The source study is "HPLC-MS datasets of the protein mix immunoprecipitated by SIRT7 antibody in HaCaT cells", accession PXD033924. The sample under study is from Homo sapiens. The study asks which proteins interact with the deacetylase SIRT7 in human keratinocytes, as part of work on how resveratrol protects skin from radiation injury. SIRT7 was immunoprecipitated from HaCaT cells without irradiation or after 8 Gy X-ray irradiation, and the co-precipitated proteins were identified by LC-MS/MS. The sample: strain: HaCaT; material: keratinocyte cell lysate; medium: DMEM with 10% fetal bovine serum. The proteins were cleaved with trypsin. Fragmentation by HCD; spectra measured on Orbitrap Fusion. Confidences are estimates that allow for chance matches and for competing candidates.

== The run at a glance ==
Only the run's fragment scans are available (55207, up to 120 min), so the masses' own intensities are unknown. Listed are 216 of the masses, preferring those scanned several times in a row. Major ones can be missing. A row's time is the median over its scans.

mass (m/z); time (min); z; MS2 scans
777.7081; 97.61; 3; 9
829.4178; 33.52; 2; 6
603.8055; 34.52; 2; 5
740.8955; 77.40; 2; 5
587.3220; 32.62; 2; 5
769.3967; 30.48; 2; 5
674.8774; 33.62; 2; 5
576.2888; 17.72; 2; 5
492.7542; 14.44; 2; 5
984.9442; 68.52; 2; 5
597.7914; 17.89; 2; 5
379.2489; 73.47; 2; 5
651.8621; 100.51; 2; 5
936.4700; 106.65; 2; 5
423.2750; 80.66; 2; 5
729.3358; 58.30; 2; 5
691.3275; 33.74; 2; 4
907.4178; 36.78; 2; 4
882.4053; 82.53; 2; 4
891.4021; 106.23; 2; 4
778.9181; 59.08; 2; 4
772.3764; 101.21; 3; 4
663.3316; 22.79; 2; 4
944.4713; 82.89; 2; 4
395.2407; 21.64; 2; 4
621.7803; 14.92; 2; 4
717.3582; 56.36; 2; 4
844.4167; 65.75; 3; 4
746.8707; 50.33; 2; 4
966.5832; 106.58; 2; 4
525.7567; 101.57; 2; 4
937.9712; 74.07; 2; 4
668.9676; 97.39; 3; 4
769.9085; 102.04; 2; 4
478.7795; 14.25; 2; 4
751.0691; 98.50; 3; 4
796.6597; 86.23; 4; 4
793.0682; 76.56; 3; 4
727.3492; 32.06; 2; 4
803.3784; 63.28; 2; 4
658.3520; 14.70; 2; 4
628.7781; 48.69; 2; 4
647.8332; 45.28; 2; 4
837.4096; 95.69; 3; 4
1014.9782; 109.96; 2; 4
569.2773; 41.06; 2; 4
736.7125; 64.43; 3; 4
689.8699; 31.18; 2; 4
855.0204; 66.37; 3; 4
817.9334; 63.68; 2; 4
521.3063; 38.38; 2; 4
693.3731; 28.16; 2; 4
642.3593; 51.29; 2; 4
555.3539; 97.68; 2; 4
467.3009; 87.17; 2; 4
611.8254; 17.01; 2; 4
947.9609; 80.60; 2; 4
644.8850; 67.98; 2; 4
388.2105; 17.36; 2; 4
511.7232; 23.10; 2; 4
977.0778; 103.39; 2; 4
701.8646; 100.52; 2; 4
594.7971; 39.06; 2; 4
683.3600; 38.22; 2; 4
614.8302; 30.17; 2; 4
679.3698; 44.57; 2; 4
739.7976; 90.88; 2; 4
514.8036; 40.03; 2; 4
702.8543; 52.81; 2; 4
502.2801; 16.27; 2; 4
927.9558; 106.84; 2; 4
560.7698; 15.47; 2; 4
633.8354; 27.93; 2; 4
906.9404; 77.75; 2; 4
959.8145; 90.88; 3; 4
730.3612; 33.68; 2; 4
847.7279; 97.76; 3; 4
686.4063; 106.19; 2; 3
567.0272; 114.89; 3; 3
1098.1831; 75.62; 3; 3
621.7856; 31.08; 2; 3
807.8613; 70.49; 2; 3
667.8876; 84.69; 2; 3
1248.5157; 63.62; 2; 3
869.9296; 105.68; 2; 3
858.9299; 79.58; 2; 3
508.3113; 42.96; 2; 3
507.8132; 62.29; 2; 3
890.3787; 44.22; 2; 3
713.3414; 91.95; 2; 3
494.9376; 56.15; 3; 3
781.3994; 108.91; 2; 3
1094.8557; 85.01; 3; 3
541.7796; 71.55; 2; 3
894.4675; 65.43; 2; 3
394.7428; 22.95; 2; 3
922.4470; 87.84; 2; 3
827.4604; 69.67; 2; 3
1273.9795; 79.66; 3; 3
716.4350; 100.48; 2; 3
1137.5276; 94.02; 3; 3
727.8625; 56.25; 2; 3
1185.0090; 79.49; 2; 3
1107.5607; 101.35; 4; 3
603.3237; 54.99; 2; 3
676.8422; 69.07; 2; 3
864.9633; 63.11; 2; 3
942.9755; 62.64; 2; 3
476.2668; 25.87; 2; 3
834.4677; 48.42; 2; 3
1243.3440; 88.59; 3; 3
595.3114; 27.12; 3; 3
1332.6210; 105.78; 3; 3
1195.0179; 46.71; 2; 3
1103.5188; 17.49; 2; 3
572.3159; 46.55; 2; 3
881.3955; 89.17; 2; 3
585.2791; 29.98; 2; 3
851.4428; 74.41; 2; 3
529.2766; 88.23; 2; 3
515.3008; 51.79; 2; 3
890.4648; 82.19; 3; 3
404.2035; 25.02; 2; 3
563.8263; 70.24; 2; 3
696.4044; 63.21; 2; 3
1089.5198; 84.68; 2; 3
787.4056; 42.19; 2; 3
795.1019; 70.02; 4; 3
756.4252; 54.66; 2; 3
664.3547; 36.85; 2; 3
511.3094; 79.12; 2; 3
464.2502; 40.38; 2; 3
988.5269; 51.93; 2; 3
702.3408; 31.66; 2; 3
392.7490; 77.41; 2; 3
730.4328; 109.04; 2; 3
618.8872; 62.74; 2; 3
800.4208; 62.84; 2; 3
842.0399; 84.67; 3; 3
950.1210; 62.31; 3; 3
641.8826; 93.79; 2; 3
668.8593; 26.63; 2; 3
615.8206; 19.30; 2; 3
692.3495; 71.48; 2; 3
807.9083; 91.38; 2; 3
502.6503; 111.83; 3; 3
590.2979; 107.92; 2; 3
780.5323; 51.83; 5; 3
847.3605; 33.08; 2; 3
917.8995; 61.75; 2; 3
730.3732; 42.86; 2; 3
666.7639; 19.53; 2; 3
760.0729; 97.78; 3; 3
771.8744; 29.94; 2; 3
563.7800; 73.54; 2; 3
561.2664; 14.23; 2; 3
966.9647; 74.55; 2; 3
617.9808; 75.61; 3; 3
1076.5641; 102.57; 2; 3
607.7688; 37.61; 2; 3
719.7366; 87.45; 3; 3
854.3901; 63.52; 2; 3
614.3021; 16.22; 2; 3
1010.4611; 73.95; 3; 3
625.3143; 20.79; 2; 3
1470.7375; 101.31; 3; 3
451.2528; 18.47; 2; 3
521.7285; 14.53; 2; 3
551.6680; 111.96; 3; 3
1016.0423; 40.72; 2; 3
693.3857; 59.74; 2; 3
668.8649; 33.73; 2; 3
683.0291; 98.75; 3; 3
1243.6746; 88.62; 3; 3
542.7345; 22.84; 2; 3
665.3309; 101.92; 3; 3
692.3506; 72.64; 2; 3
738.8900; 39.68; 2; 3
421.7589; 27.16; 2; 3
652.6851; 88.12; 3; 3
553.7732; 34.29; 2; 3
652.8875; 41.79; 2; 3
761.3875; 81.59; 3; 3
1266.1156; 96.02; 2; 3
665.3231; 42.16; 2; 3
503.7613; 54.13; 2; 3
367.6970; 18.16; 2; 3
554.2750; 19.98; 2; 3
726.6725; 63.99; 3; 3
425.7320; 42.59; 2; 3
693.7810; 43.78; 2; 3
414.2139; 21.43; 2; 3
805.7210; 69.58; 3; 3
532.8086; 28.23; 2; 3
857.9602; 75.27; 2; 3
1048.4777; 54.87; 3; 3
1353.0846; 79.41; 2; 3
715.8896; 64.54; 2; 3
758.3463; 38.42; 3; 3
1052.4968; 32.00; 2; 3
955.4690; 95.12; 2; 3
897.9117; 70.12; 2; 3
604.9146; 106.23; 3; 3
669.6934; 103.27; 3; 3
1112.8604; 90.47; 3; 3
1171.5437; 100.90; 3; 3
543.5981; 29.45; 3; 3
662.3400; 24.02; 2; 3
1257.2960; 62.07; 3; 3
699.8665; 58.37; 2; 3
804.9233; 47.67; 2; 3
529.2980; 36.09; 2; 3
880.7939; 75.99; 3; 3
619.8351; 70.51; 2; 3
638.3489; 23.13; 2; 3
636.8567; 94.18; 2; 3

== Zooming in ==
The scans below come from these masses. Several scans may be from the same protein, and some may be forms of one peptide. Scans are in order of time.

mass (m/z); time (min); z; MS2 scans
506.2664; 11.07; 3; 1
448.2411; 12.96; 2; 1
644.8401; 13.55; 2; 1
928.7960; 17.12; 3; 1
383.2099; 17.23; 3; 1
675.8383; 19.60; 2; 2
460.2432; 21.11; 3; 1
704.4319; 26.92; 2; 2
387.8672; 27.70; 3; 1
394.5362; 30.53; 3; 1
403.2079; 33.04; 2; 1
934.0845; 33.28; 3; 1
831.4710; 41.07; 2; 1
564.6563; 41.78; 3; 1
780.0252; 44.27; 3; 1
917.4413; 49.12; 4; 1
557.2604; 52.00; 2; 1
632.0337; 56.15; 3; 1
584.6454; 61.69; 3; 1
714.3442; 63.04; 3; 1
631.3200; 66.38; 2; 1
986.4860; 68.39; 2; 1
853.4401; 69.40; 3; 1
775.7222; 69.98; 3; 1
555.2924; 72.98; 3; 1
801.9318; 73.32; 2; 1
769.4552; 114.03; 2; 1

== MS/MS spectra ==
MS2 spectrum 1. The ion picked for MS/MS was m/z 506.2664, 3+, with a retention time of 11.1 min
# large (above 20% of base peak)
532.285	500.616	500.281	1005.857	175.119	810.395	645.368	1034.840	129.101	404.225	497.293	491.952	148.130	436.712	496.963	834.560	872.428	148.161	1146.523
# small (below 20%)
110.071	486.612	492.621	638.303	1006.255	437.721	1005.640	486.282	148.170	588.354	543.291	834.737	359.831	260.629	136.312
Matched peaks:
- 175.12: y1
- 404.23: y3
- 532.29: y4
- 645.37: y5
- 543.29: b5
- 872.43: b8
- 436.71: b8^2+
Peptide call: KASQQSNQIQTQR
Est. probability: 90%
Source protein: CTD small phosphatase-like protein 2 (CTDSPL2, Q05D32)

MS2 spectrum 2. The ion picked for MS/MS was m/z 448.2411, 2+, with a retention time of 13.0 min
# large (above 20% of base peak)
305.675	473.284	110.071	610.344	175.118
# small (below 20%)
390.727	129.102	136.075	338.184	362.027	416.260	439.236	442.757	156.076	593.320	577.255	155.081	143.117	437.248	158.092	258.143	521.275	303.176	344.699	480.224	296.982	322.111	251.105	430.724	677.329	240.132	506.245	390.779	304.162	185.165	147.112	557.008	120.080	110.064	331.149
Matched peaks:
- 175.12: y1
- 303.18: y2
- 416.26: y3
- 473.28: y4
- 610.34: y5
- 305.68: y5^2+
- 390.73: y7^2+
- 480.22: b5
- 158.09: y1-NH3
- 593.32: y5-NH3
- 258.14: a3
- 439.24: parent-H2O^2+
- 110.07: immonium H
Peptide call: DGLHGIQR
Est. probability: 99%
Source protein: Laminin subunit alpha-3 (LAMA3, Q16787)

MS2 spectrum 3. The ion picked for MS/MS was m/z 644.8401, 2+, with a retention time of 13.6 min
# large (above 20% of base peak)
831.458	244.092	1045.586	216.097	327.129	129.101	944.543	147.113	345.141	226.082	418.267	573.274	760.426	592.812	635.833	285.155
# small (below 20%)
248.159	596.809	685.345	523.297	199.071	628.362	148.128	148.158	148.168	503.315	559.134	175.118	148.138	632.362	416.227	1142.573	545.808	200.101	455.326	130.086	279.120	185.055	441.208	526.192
Matched peaks:
- 147.11: y1
- 503.32: y4
- 632.36: y5
- 760.43: y6
- 831.46: y7
- 416.23: y7^2+
- 944.54: y8
- 1045.59: y9
- 523.30: y9^2+
- 244.09: b2
- 345.14: b3
- 1142.57: b10
- 129.10: y1-H2O
- 130.09: y1-NH3
- 226.08: b2-H2O
- 327.13: b3-H2O
- 216.10: a2
- 635.83: parent-H2O^2+
- 200.10: internal AQ
Peptide call: NETIAQEDKIK
Est. probability: 99%
Source protein: Nuclear pore complex protein Nup133 (NUP133, Q8WUM0)

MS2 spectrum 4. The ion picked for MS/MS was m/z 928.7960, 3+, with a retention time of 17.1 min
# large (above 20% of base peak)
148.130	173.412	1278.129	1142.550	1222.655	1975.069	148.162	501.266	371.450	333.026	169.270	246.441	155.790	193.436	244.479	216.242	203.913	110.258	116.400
Matched peaks: none
Peptide call: none found

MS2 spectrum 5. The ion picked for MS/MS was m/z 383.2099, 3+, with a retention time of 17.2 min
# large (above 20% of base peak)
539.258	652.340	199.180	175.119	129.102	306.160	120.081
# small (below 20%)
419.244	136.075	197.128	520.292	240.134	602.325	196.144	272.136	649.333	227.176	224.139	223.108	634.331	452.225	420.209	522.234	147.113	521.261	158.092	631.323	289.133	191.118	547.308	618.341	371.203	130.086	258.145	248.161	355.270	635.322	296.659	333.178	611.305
Matched peaks:
- 175.12: y1
- 306.16: y2
- 419.24: y3
- 520.29: y4
- 649.33: y5
- 158.09: y1-NH3
- 289.13: y2-NH3
- 631.32: y5-H2O
- 224.14: b2-H2O
- 611.31: b5-NH3
Peptide call: QLEKETLMR
Est. probability: 99%
Source protein: Lamin-B2 (LMNB2, Q03252)

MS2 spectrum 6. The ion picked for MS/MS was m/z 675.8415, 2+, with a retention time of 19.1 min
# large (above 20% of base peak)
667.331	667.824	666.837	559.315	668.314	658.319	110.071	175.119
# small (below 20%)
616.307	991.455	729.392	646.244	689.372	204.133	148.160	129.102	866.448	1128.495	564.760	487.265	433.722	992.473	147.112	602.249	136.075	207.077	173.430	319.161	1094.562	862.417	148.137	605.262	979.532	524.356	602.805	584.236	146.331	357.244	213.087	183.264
Matched peaks:
- 175.12: y1
- 487.27: y4
- 616.31: y5
- 729.39: y6
- 866.45: y7
- 433.72: y7^2+
- 979.53: y8
- 1094.56: y9
- 602.81: y10-H2O^2+
- 605.26: b5-NH3
- 666.84: parent-H2O^2+
- 667.33: parent-NH3^2+
- 110.07: immonium H
Peptide call: QQDLHLESPQR
Est. probability: 99%
Source protein: Coiled-coil domain-containing protein 86 (CCDC86, Q9H6F5)

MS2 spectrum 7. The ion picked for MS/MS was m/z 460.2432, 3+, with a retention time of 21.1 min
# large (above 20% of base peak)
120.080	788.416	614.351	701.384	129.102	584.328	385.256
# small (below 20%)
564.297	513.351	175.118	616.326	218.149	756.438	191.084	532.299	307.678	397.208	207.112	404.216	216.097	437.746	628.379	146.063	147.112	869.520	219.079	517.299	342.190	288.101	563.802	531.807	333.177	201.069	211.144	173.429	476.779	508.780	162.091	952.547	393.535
Matched peaks:
- 175.12: y1
- 385.26: y3
- 513.35: y4
- 628.38: y5
- 756.44: y6
- 869.52: y7
- 508.78: y8^2+
- 616.33: y10^2+
- 476.78: y8-CH4SO^2+
- 563.80: y9-H2O^2+
- 564.30: y9-NH3^2+
- 584.33: y10-CH4SO^2+
- 207.11: a2
- 211.14: internal PL
- 216.10: internal SQ
- 120.08: immonium F
Peptide call: FSQM(+15.99)LQDKPLR
Est. probability: 99%
Source protein: Coiled-coil domain-containing protein 86 (CCDC86, Q9H6F5)
Likely interfering peptide: MSSPLADAK/2 at m/z 460.23, with y1 147.11, y2 218.15, b2 219.08, y3 333.18, y4 404.22, y5 517.30, y6 614.35, y7 701.38, y8 788.42

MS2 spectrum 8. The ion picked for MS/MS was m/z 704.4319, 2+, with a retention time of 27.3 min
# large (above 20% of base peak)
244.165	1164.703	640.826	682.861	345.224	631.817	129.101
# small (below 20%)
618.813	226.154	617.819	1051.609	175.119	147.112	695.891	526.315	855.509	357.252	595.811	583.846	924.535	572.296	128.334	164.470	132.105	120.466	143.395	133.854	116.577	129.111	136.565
Matched peaks:
- 147.11: y1
- 244.17: y2
- 357.25: y3
- 924.54: y8
- 583.85: y10^2+
- 855.51: b7
- 1051.61: b9
- 526.32: b9^2+
- 1164.70: b10
- 129.10: y1-H2O
- 226.15: y2-H2O
Peptide call: KLNKEELPVIPK
Est. probability: 99%
Source protein: Coiled-coil domain-containing protein 86 (CCDC86, Q9H6F5)

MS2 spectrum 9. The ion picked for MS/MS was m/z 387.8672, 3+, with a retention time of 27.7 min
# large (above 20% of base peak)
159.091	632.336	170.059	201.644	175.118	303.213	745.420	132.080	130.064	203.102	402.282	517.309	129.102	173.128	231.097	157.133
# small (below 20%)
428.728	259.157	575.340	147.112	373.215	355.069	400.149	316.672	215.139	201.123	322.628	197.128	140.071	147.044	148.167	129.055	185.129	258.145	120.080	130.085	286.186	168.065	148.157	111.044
Matched peaks:
- 175.12: y1
- 303.21: y2
- 402.28: y3
- 201.64: y3^2+
- 517.31: y4
- 259.16: y4^2+
- 632.34: y5
- 316.67: y5^2+
- 745.42: y6
- 373.22: y6^2+
- 286.19: y2-NH3
- 428.73: y7-H2O^2+
- 203.10: internal TE-CO
- 231.10: internal TE
- 159.09: immonium W
Peptide call: WTELDDVKR
Est. probability: 99%
Source protein: Collagen alpha-1(XVII) chain (COL17A1, Q9UMD9)

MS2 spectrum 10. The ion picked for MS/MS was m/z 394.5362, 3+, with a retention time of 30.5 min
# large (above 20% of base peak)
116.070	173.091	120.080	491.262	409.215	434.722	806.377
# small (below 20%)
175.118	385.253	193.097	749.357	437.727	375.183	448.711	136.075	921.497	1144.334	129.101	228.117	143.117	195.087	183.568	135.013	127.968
Matched peaks:
- 116.07: y1
- 173.09: y2
- 749.36: b6
- 375.18: b6^2+
- 448.71: b7^2+
- 193.10: a2
- 120.08: immonium F
- 136.08: immonium Y
Peptide call: GYRKEDFLGP
Est. probability: 90%
Source protein: Plakophilin-3 (PKP3, Q9Y446)

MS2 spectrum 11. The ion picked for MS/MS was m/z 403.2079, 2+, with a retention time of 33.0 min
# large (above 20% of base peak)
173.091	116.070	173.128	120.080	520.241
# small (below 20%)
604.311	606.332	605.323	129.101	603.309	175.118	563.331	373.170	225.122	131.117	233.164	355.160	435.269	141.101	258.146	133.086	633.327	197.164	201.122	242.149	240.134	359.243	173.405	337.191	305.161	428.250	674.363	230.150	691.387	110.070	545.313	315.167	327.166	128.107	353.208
Relative to scan 10, this peptide measures about 376.19 Da lighter. Recurring here: that scan's y1 and y2. Moved by the same mass: that scan's b6 to 373.17 (b3 here).
Matched peaks:
- 116.07: y1
- 173.09: y2
- 258.15: b2
- 373.17: b3
- 520.24: b4
- 633.33: b5
- 240.13: b2-H2O
- 355.16: b3-H2O
- 230.15: a2
- 120.08: immonium F
Peptide call: KEDFLGP
Est. probability: 98%
Source protein: Plakophilin-3 (PKP3, Q9Y446)

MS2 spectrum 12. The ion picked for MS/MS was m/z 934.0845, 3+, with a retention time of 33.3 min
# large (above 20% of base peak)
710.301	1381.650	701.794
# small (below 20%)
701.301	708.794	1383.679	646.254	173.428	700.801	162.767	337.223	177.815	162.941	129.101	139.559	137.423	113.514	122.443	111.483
Matched peaks: none
Peptide call: unidentified

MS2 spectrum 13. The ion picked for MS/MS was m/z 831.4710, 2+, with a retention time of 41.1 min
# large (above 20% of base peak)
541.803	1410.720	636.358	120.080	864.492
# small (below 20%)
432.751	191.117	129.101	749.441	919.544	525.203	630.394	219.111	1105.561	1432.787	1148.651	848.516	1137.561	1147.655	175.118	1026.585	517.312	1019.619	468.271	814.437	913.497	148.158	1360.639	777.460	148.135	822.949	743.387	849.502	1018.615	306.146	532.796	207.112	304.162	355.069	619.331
Matched peaks:
- 175.12: y1
- 636.36: y5
- 749.44: y6
- 848.52: y7
- 919.54: y8
- 1018.62: y9
- 1147.66: y10
- 1432.79: y13
- 743.39: b7
- 814.44: b8
- 913.50: b9
- 1026.59: b10
- 619.33: y5-NH3
- 822.95: parent-NH3^2+
- 1148.65: y10 isotope
Peptide call: TKDGLEVAVLPHNIR
Est. probability: 98%
Source protein: Protein RRP5 homolog (PDCD11, Q14690)

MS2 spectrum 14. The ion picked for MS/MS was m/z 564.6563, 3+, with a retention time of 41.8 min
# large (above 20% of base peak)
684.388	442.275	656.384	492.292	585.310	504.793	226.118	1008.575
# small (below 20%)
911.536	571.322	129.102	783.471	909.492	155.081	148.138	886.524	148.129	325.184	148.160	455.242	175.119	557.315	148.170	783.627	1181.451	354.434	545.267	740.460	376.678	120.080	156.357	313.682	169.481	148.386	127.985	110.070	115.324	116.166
Matched peaks:
- 175.12: y1
- 442.28: y4
- 571.32: y5
- 783.47: y7
- 911.54: y9
- 585.31: b7
- 684.39: b8
- 909.49: b11
- 455.24: b11^2+
- 1008.58: b12
- 504.79: b12^2+
- 557.32: a7
- 656.38: a8
- 155.08: internal PG
- 226.12: internal PGA
Peptide call: SRGVGGAVPGAVLEPVAR
Est. probability: 90%
Source protein: Plakophilin-3 (PKP3, Q9Y446)

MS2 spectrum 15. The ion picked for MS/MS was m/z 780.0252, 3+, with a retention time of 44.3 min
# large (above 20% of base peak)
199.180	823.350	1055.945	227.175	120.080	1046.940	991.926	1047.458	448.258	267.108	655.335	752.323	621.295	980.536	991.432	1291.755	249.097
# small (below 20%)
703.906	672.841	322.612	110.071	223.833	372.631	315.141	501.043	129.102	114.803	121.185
Matched peaks: none
Peptide call: none found

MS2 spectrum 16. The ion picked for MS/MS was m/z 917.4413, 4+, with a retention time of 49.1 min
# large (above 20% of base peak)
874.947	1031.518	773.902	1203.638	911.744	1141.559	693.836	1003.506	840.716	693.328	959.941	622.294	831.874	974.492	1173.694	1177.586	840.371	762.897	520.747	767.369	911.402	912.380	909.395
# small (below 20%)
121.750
Matched peaks:
- 874.95: y15^2+
- 974.49: y17^2+
- 1031.52: y19^2+
- 1141.56: y21^2+
- 767.37: b7
- 622.29: b13^2+
- 693.33: b15^2+
- 831.87: b18^2+
- 959.94: b21^2+
- 693.84: b15^2+ isotope
Peptide call: RLSSAHN(+0.98)GGSAFGAAGYGGAQPTPPMPTRPVSFHER
Est. probability: 55%
Source protein: Plakophilin-3 (PKP3, Q9Y446), if the peptide is right

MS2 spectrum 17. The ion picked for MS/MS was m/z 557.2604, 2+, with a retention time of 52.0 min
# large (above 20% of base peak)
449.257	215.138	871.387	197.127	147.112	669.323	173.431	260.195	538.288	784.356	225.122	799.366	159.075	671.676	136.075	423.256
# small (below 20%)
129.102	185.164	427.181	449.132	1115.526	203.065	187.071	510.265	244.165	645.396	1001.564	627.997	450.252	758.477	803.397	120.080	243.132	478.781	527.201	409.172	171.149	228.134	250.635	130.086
Matched peaks:
- 147.11: y1
- 260.20: y2
- 423.26: y3
- 538.29: y4
- 669.32: y5
- 784.36: y6
- 871.39: y7
- 243.13: b2
- 129.10: y1-H2O
- 130.09: y1-NH3
- 225.12: b2-H2O
- 427.18: b4-H2O
- 215.14: a2
- 203.07: internal SD
- 449.13: internal SDMD
- 136.08: immonium Y
Peptide call: ELSDMDYLK
Est. probability: 99%
Source protein: Probable RNA-binding protein 19 (RBM19, Q9Y4C8)

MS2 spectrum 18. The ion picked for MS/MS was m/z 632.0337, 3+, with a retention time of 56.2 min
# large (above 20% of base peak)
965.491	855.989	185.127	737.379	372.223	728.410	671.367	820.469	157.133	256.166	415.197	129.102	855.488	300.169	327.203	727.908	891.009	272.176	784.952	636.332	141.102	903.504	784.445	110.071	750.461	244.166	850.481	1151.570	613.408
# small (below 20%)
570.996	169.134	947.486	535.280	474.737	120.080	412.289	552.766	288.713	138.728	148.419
Matched peaks:
- 372.22: y4
- 613.41: y6
- 750.46: y7
- 671.37: y13^2+
- 727.91: y14^2+
- 784.45: y15^2+
- 855.49: y17^2+
- 891.01: y18^2+
- 185.13: b2
- 256.17: b3
- 327.20: b4
- 903.50: b10
- 129.10: y1-H2O
- 157.13: a2
- 110.07: immonium H
- 728.41: y14^2+ isotope
- 784.95: y15^2+ isotope
- 855.99: y17^2+ isotope
Peptide call: LAAAILGGVDQIHIKPGAK + a sodium ion in place of a proton (+21.982 Da) (site open)
Est. probability: 90%
Source protein: rRNA 2'-O-methyltransferase fibrillarin (FBL, P22087)

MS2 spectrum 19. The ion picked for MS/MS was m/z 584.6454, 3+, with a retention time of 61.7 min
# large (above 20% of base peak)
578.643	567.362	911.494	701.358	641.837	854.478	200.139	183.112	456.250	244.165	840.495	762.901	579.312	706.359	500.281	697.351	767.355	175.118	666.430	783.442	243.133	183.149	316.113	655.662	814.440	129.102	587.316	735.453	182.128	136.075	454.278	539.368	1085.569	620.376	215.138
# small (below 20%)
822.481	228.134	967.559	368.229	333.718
Matched peaks:
- 244.17: y2
- 620.38: y5
- 783.44: y6
- 854.48: y7
- 967.56: y8
- 641.84: y11^2+
- 706.36: y12^2+
- 762.90: y13^2+
- 228.13: b2
- 129.10: y1-H2O
- 697.35: y12-H2O^2+
- 767.36: b7-H2O
- 200.14: a2
- 578.64: parent-H2O^3+
- 316.11: internal EGE
- 136.08: immonium Y
Peptide call: QVLEGEEIAYKFTPK
Est. probability: 99%
Source protein: Lamin-B2 (LMNB2, Q03252)
Likely interfering peptide: RIPSIVSSPLNSPLDR/3 at m/z 584.33, with y1 175.12, b4 454.28, y4 500.28, b5 567.36, y5 587.32, b6 666.43, y6 701.36, y7 814.44, b8 840.50, y8 911.49

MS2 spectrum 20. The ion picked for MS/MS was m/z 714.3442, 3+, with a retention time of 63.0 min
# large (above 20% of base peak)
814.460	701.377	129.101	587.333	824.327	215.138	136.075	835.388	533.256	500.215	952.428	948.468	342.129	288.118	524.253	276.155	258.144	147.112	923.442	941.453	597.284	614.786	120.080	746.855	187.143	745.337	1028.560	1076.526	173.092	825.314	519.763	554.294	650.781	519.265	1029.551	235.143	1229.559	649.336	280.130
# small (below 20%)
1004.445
Matched peaks:
- 147.11: y1
- 276.16: y2
- 835.39: y7
- 948.47: y8
- 1076.53: y9
- 824.33: b6
- 952.43: b7
- 533.26: b8^2+
- 597.28: b9^2+
- 746.86: b12^2+
- 129.10: y1-H2O
- 258.14: y2-H2O
- 524.25: b8-H2O^2+
- 136.08: immonium Y
Peptide call: MREEYDKIQIADLMEEK
Est. probability: 99%
Source protein: Gamma-interferon-inducible protein 16 (IFI16, Q16666)

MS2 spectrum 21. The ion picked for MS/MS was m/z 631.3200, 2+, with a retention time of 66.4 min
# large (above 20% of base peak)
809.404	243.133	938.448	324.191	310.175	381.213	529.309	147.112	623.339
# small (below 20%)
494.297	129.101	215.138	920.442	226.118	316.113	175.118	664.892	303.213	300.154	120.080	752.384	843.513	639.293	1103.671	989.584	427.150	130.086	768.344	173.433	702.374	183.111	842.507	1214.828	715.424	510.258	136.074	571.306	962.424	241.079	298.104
Matched peaks:
- 147.11: y1
- 310.18: y2
- 381.21: y3
- 494.30: y4
- 623.34: y5
- 752.38: y6
- 809.40: y7
- 938.45: y8
- 324.19: b3
- 510.26: b5
- 639.29: b6
- 768.34: b7
- 129.10: y1-H2O
- 130.09: y1-NH3
- 920.44: y8-H2O
- 183.11: a2
- 215.14: internal LE-CO
- 243.13: internal LE
- 298.10: internal EGE-H2O
- 300.15: internal LEG
- 316.11: internal EGE
- 136.07: immonium Y
Peptide call: (-17.03)-QVLEGEEIAYK
Est. probability: 99%
Source protein: Lamin-B2 (LMNB2, Q03252)

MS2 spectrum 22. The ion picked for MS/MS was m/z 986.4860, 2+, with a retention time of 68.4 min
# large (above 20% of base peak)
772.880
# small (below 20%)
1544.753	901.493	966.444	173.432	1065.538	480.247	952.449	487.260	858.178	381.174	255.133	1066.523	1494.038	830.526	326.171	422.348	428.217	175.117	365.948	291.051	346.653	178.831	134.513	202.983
Matched peaks:
- 175.12: y1
- 487.26: y4
- 966.44: y8
- 1544.75: y14
- 772.88: y14^2+
- 428.22: b5
- 381.17: internal PPGE
- 480.25: internal PPGEV
Peptide call: DLAGAPPGEVVGC[+71.0371]FTPQSR
Est. probability: 60%
Source protein: Plakophilin-3 (PKP3, Q9Y446), if the peptide is right

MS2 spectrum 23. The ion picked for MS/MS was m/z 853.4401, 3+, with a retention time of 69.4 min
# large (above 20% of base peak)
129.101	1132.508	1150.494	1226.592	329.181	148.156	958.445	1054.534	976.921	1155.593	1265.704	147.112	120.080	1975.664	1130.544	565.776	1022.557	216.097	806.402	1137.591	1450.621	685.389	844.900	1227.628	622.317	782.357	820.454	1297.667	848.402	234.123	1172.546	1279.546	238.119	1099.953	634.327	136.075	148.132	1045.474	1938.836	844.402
Matched peaks:
- 147.11: y1
- 820.45: y7
- 1054.53: y9
- 1155.59: y10
- 1297.67: y12
- 634.33: b6
- 806.40: b8
- 129.10: y1-H2O
- 1137.59: y10-H2O
- 1130.54: b12-H2O
- 565.78: b12-H2O^2+
- 622.32: b13-H2O^2+
- 120.08: immonium F
Peptide call: DSGKVFTASPASIAATSFSEDTLKK
Est. probability: 90%
Source protein: Collagen alpha-1(XVII) chain (COL17A1, Q9UMD9)

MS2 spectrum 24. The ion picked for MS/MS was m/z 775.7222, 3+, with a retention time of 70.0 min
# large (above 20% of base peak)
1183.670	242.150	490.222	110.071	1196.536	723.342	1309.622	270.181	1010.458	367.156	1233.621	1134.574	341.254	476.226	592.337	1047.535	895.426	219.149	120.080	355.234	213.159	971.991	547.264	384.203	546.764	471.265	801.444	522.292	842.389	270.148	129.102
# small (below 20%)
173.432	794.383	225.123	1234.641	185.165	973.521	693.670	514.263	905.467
Matched peaks:
- 522.29: y4
- 1047.54: y9
- 1134.57: y10
- 384.20: b3
- 490.22: b8^2+
- 546.76: b9^2+
- 129.10: y1-H2O
- 219.15: a2
- 110.07: immonium H
- 120.08: immonium F
- 547.26: b9^2+ isotope
Peptide call: FVHSENQHLVSPEALDFLDK
Est. probability: 90%
Source protein: Casein kinase II subunit alpha (CSNK2A1, P68400) (or a close relative)

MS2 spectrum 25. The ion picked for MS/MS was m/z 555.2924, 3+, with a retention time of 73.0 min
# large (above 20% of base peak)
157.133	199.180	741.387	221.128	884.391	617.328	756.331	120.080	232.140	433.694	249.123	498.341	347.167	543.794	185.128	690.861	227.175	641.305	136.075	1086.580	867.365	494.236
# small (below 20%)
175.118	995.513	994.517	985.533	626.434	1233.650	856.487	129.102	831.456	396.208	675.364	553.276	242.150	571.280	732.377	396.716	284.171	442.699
Matched peaks:
- 284.17: y2
- 675.36: y5
- 831.46: y7
- 994.52: y8
- 571.28: b6
- 129.10: y1-H2O
- 553.28: b6-H2O
- 120.08: immonium F
- 136.08: immonium Y
- 995.51: y8 isotope
Peptide call: QASGNIVYGVFMLHK
Est. probability: 90%
Source protein: Gamma-interferon-inducible protein 16 (IFI16, Q16666)
Likely interfering peptide: AITFFTEDDKPLLR/3 at m/z 555.97, with y1 175.12, b2 185.13, y4 498.34, y5 626.43, y7 856.49, y8 985.53, y9 1086.58, y10 1233.65

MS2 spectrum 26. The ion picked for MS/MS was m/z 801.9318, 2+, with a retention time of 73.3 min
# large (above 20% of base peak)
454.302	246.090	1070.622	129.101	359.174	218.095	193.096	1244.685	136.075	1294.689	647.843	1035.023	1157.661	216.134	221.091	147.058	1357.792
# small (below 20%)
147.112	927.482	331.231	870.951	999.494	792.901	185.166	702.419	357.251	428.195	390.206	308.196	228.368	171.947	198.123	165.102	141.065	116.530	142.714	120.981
Matched peaks:
- 147.11: y1
- 357.25: y3
- 454.30: y4
- 702.42: y6
- 1070.62: y10
- 1157.66: y11
- 1244.69: y12
- 246.09: b2
- 359.17: b3
- 129.10: y1-H2O
- 428.20: b4-H2O
- 147.06: a1
- 218.10: a2
- 308.20: internal PPI
Peptide call: C[+71.0371]ALSSPSLAFTPPIK
Est. probability: 90%
Source protein: Nucleoporin NUP35 (NUP35, Q8NFH5)

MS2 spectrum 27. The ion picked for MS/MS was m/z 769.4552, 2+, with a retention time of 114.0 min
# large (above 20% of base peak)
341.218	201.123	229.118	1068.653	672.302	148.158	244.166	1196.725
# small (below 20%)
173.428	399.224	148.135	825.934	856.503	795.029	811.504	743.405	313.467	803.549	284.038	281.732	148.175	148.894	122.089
Matched peaks:
- 244.17: y2
- 341.22: y3
- 811.50: y7
- 1068.65: y10
- 229.12: b2
- 399.22: b4
- 201.12: a2
Peptide call: DLLGASGLMLLLPPK
Est. probability: 99%
Source protein: Germinal-center associated nuclear protein (MCM3AP, O60318)

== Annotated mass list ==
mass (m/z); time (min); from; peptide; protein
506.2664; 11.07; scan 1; KASQQSNQIQTQR; CTDSPL2
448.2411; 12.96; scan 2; DGLHGIQR; LAMA3
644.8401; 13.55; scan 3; NETIAQEDKIK; NUP133
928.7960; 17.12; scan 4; not assigned; -
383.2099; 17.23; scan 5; QLEKETLMR; LMNB2
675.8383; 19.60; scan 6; QQDLHLESPQR; CCDC86
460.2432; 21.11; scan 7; FSQM(+15.99)LQDKPLR; CCDC86
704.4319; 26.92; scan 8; KLNKEELPVIPK; CCDC86
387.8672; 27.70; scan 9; WTELDDVKR; COL17A1
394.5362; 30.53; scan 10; GYRKEDFLGP; PKP3
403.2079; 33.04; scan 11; KEDFLGP; PKP3
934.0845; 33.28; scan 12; not assigned; -
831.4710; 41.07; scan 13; TKDGLEVAVLPHNIR; PDCD11
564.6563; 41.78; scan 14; SRGVGGAVPGAVLEPVAR; PKP3
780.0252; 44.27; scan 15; not assigned; -
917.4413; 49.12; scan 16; RLSSAHN(+0.98)GGSAFGAAGYGGAQPTPPMPTRPVSFHER (uncertain); PKP3, if the peptide is right
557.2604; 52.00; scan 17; ELSDMDYLK; RBM19
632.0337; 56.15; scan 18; LAAAILGGVDQIHIKPGAK and a sodium ion in place of a proton (+21.982 Da), position not fixed by the fragments; FBL
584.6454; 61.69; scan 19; QVLEGEEIAYKFTPK; LMNB2
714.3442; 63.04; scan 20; MREEYDKIQIADLMEEK; IFI16
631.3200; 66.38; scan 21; (-17.03)-QVLEGEEIAYK; LMNB2
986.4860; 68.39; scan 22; DLAGAPPGEVVGC[+71.0371]FTPQSR (uncertain); PKP3, if the peptide is right
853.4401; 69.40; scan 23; DSGKVFTASPASIAATSFSEDTLKK; COL17A1
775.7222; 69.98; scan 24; FVHSENQHLVSPEALDFLDK; CSNK2A1 (or a close relative)
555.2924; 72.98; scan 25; QASGNIVYGVFMLHK; IFI16
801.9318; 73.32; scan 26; C[+71.0371]ALSSPSLAFTPPIK; NUP35
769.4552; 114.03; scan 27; DLLGASGLMLLLPPK; MCM3AP

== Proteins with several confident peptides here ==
- Scans 5, 19 and 21: 3 peptides of Lamin-B2 (LMNB2, Q03252). These scans cover residues 197-205 and 506-520 of its 620 residues.
- Scans 6, 7 and 8: 3 peptides of Coiled-coil domain-containing protein 86 (CCDC86, Q9H6F5). These scans cover residues 95-105, 226-237 and 254-264 of its 360 residues.
- Scans 9 and 23: 2 peptides of Collagen alpha-1(XVII) chain (COL17A1, Q9UMD9). These scans cover residues 155-163 and 366-390 of its 1497 residues.
- Scans 10, 11 and 14: 3 peptides of Plakophilin-3 (PKP3, Q9Y446). These scans cover residues 260-277 and 788-797 of its 797 residues. Scans 16 and 22 may belong here too.
- Scans 20 and 25: 2 peptides of Gamma-interferon-inducible protein 16 (IFI16, Q16666). These scans cover residues 39-55 and 310-324 of its 785 residues.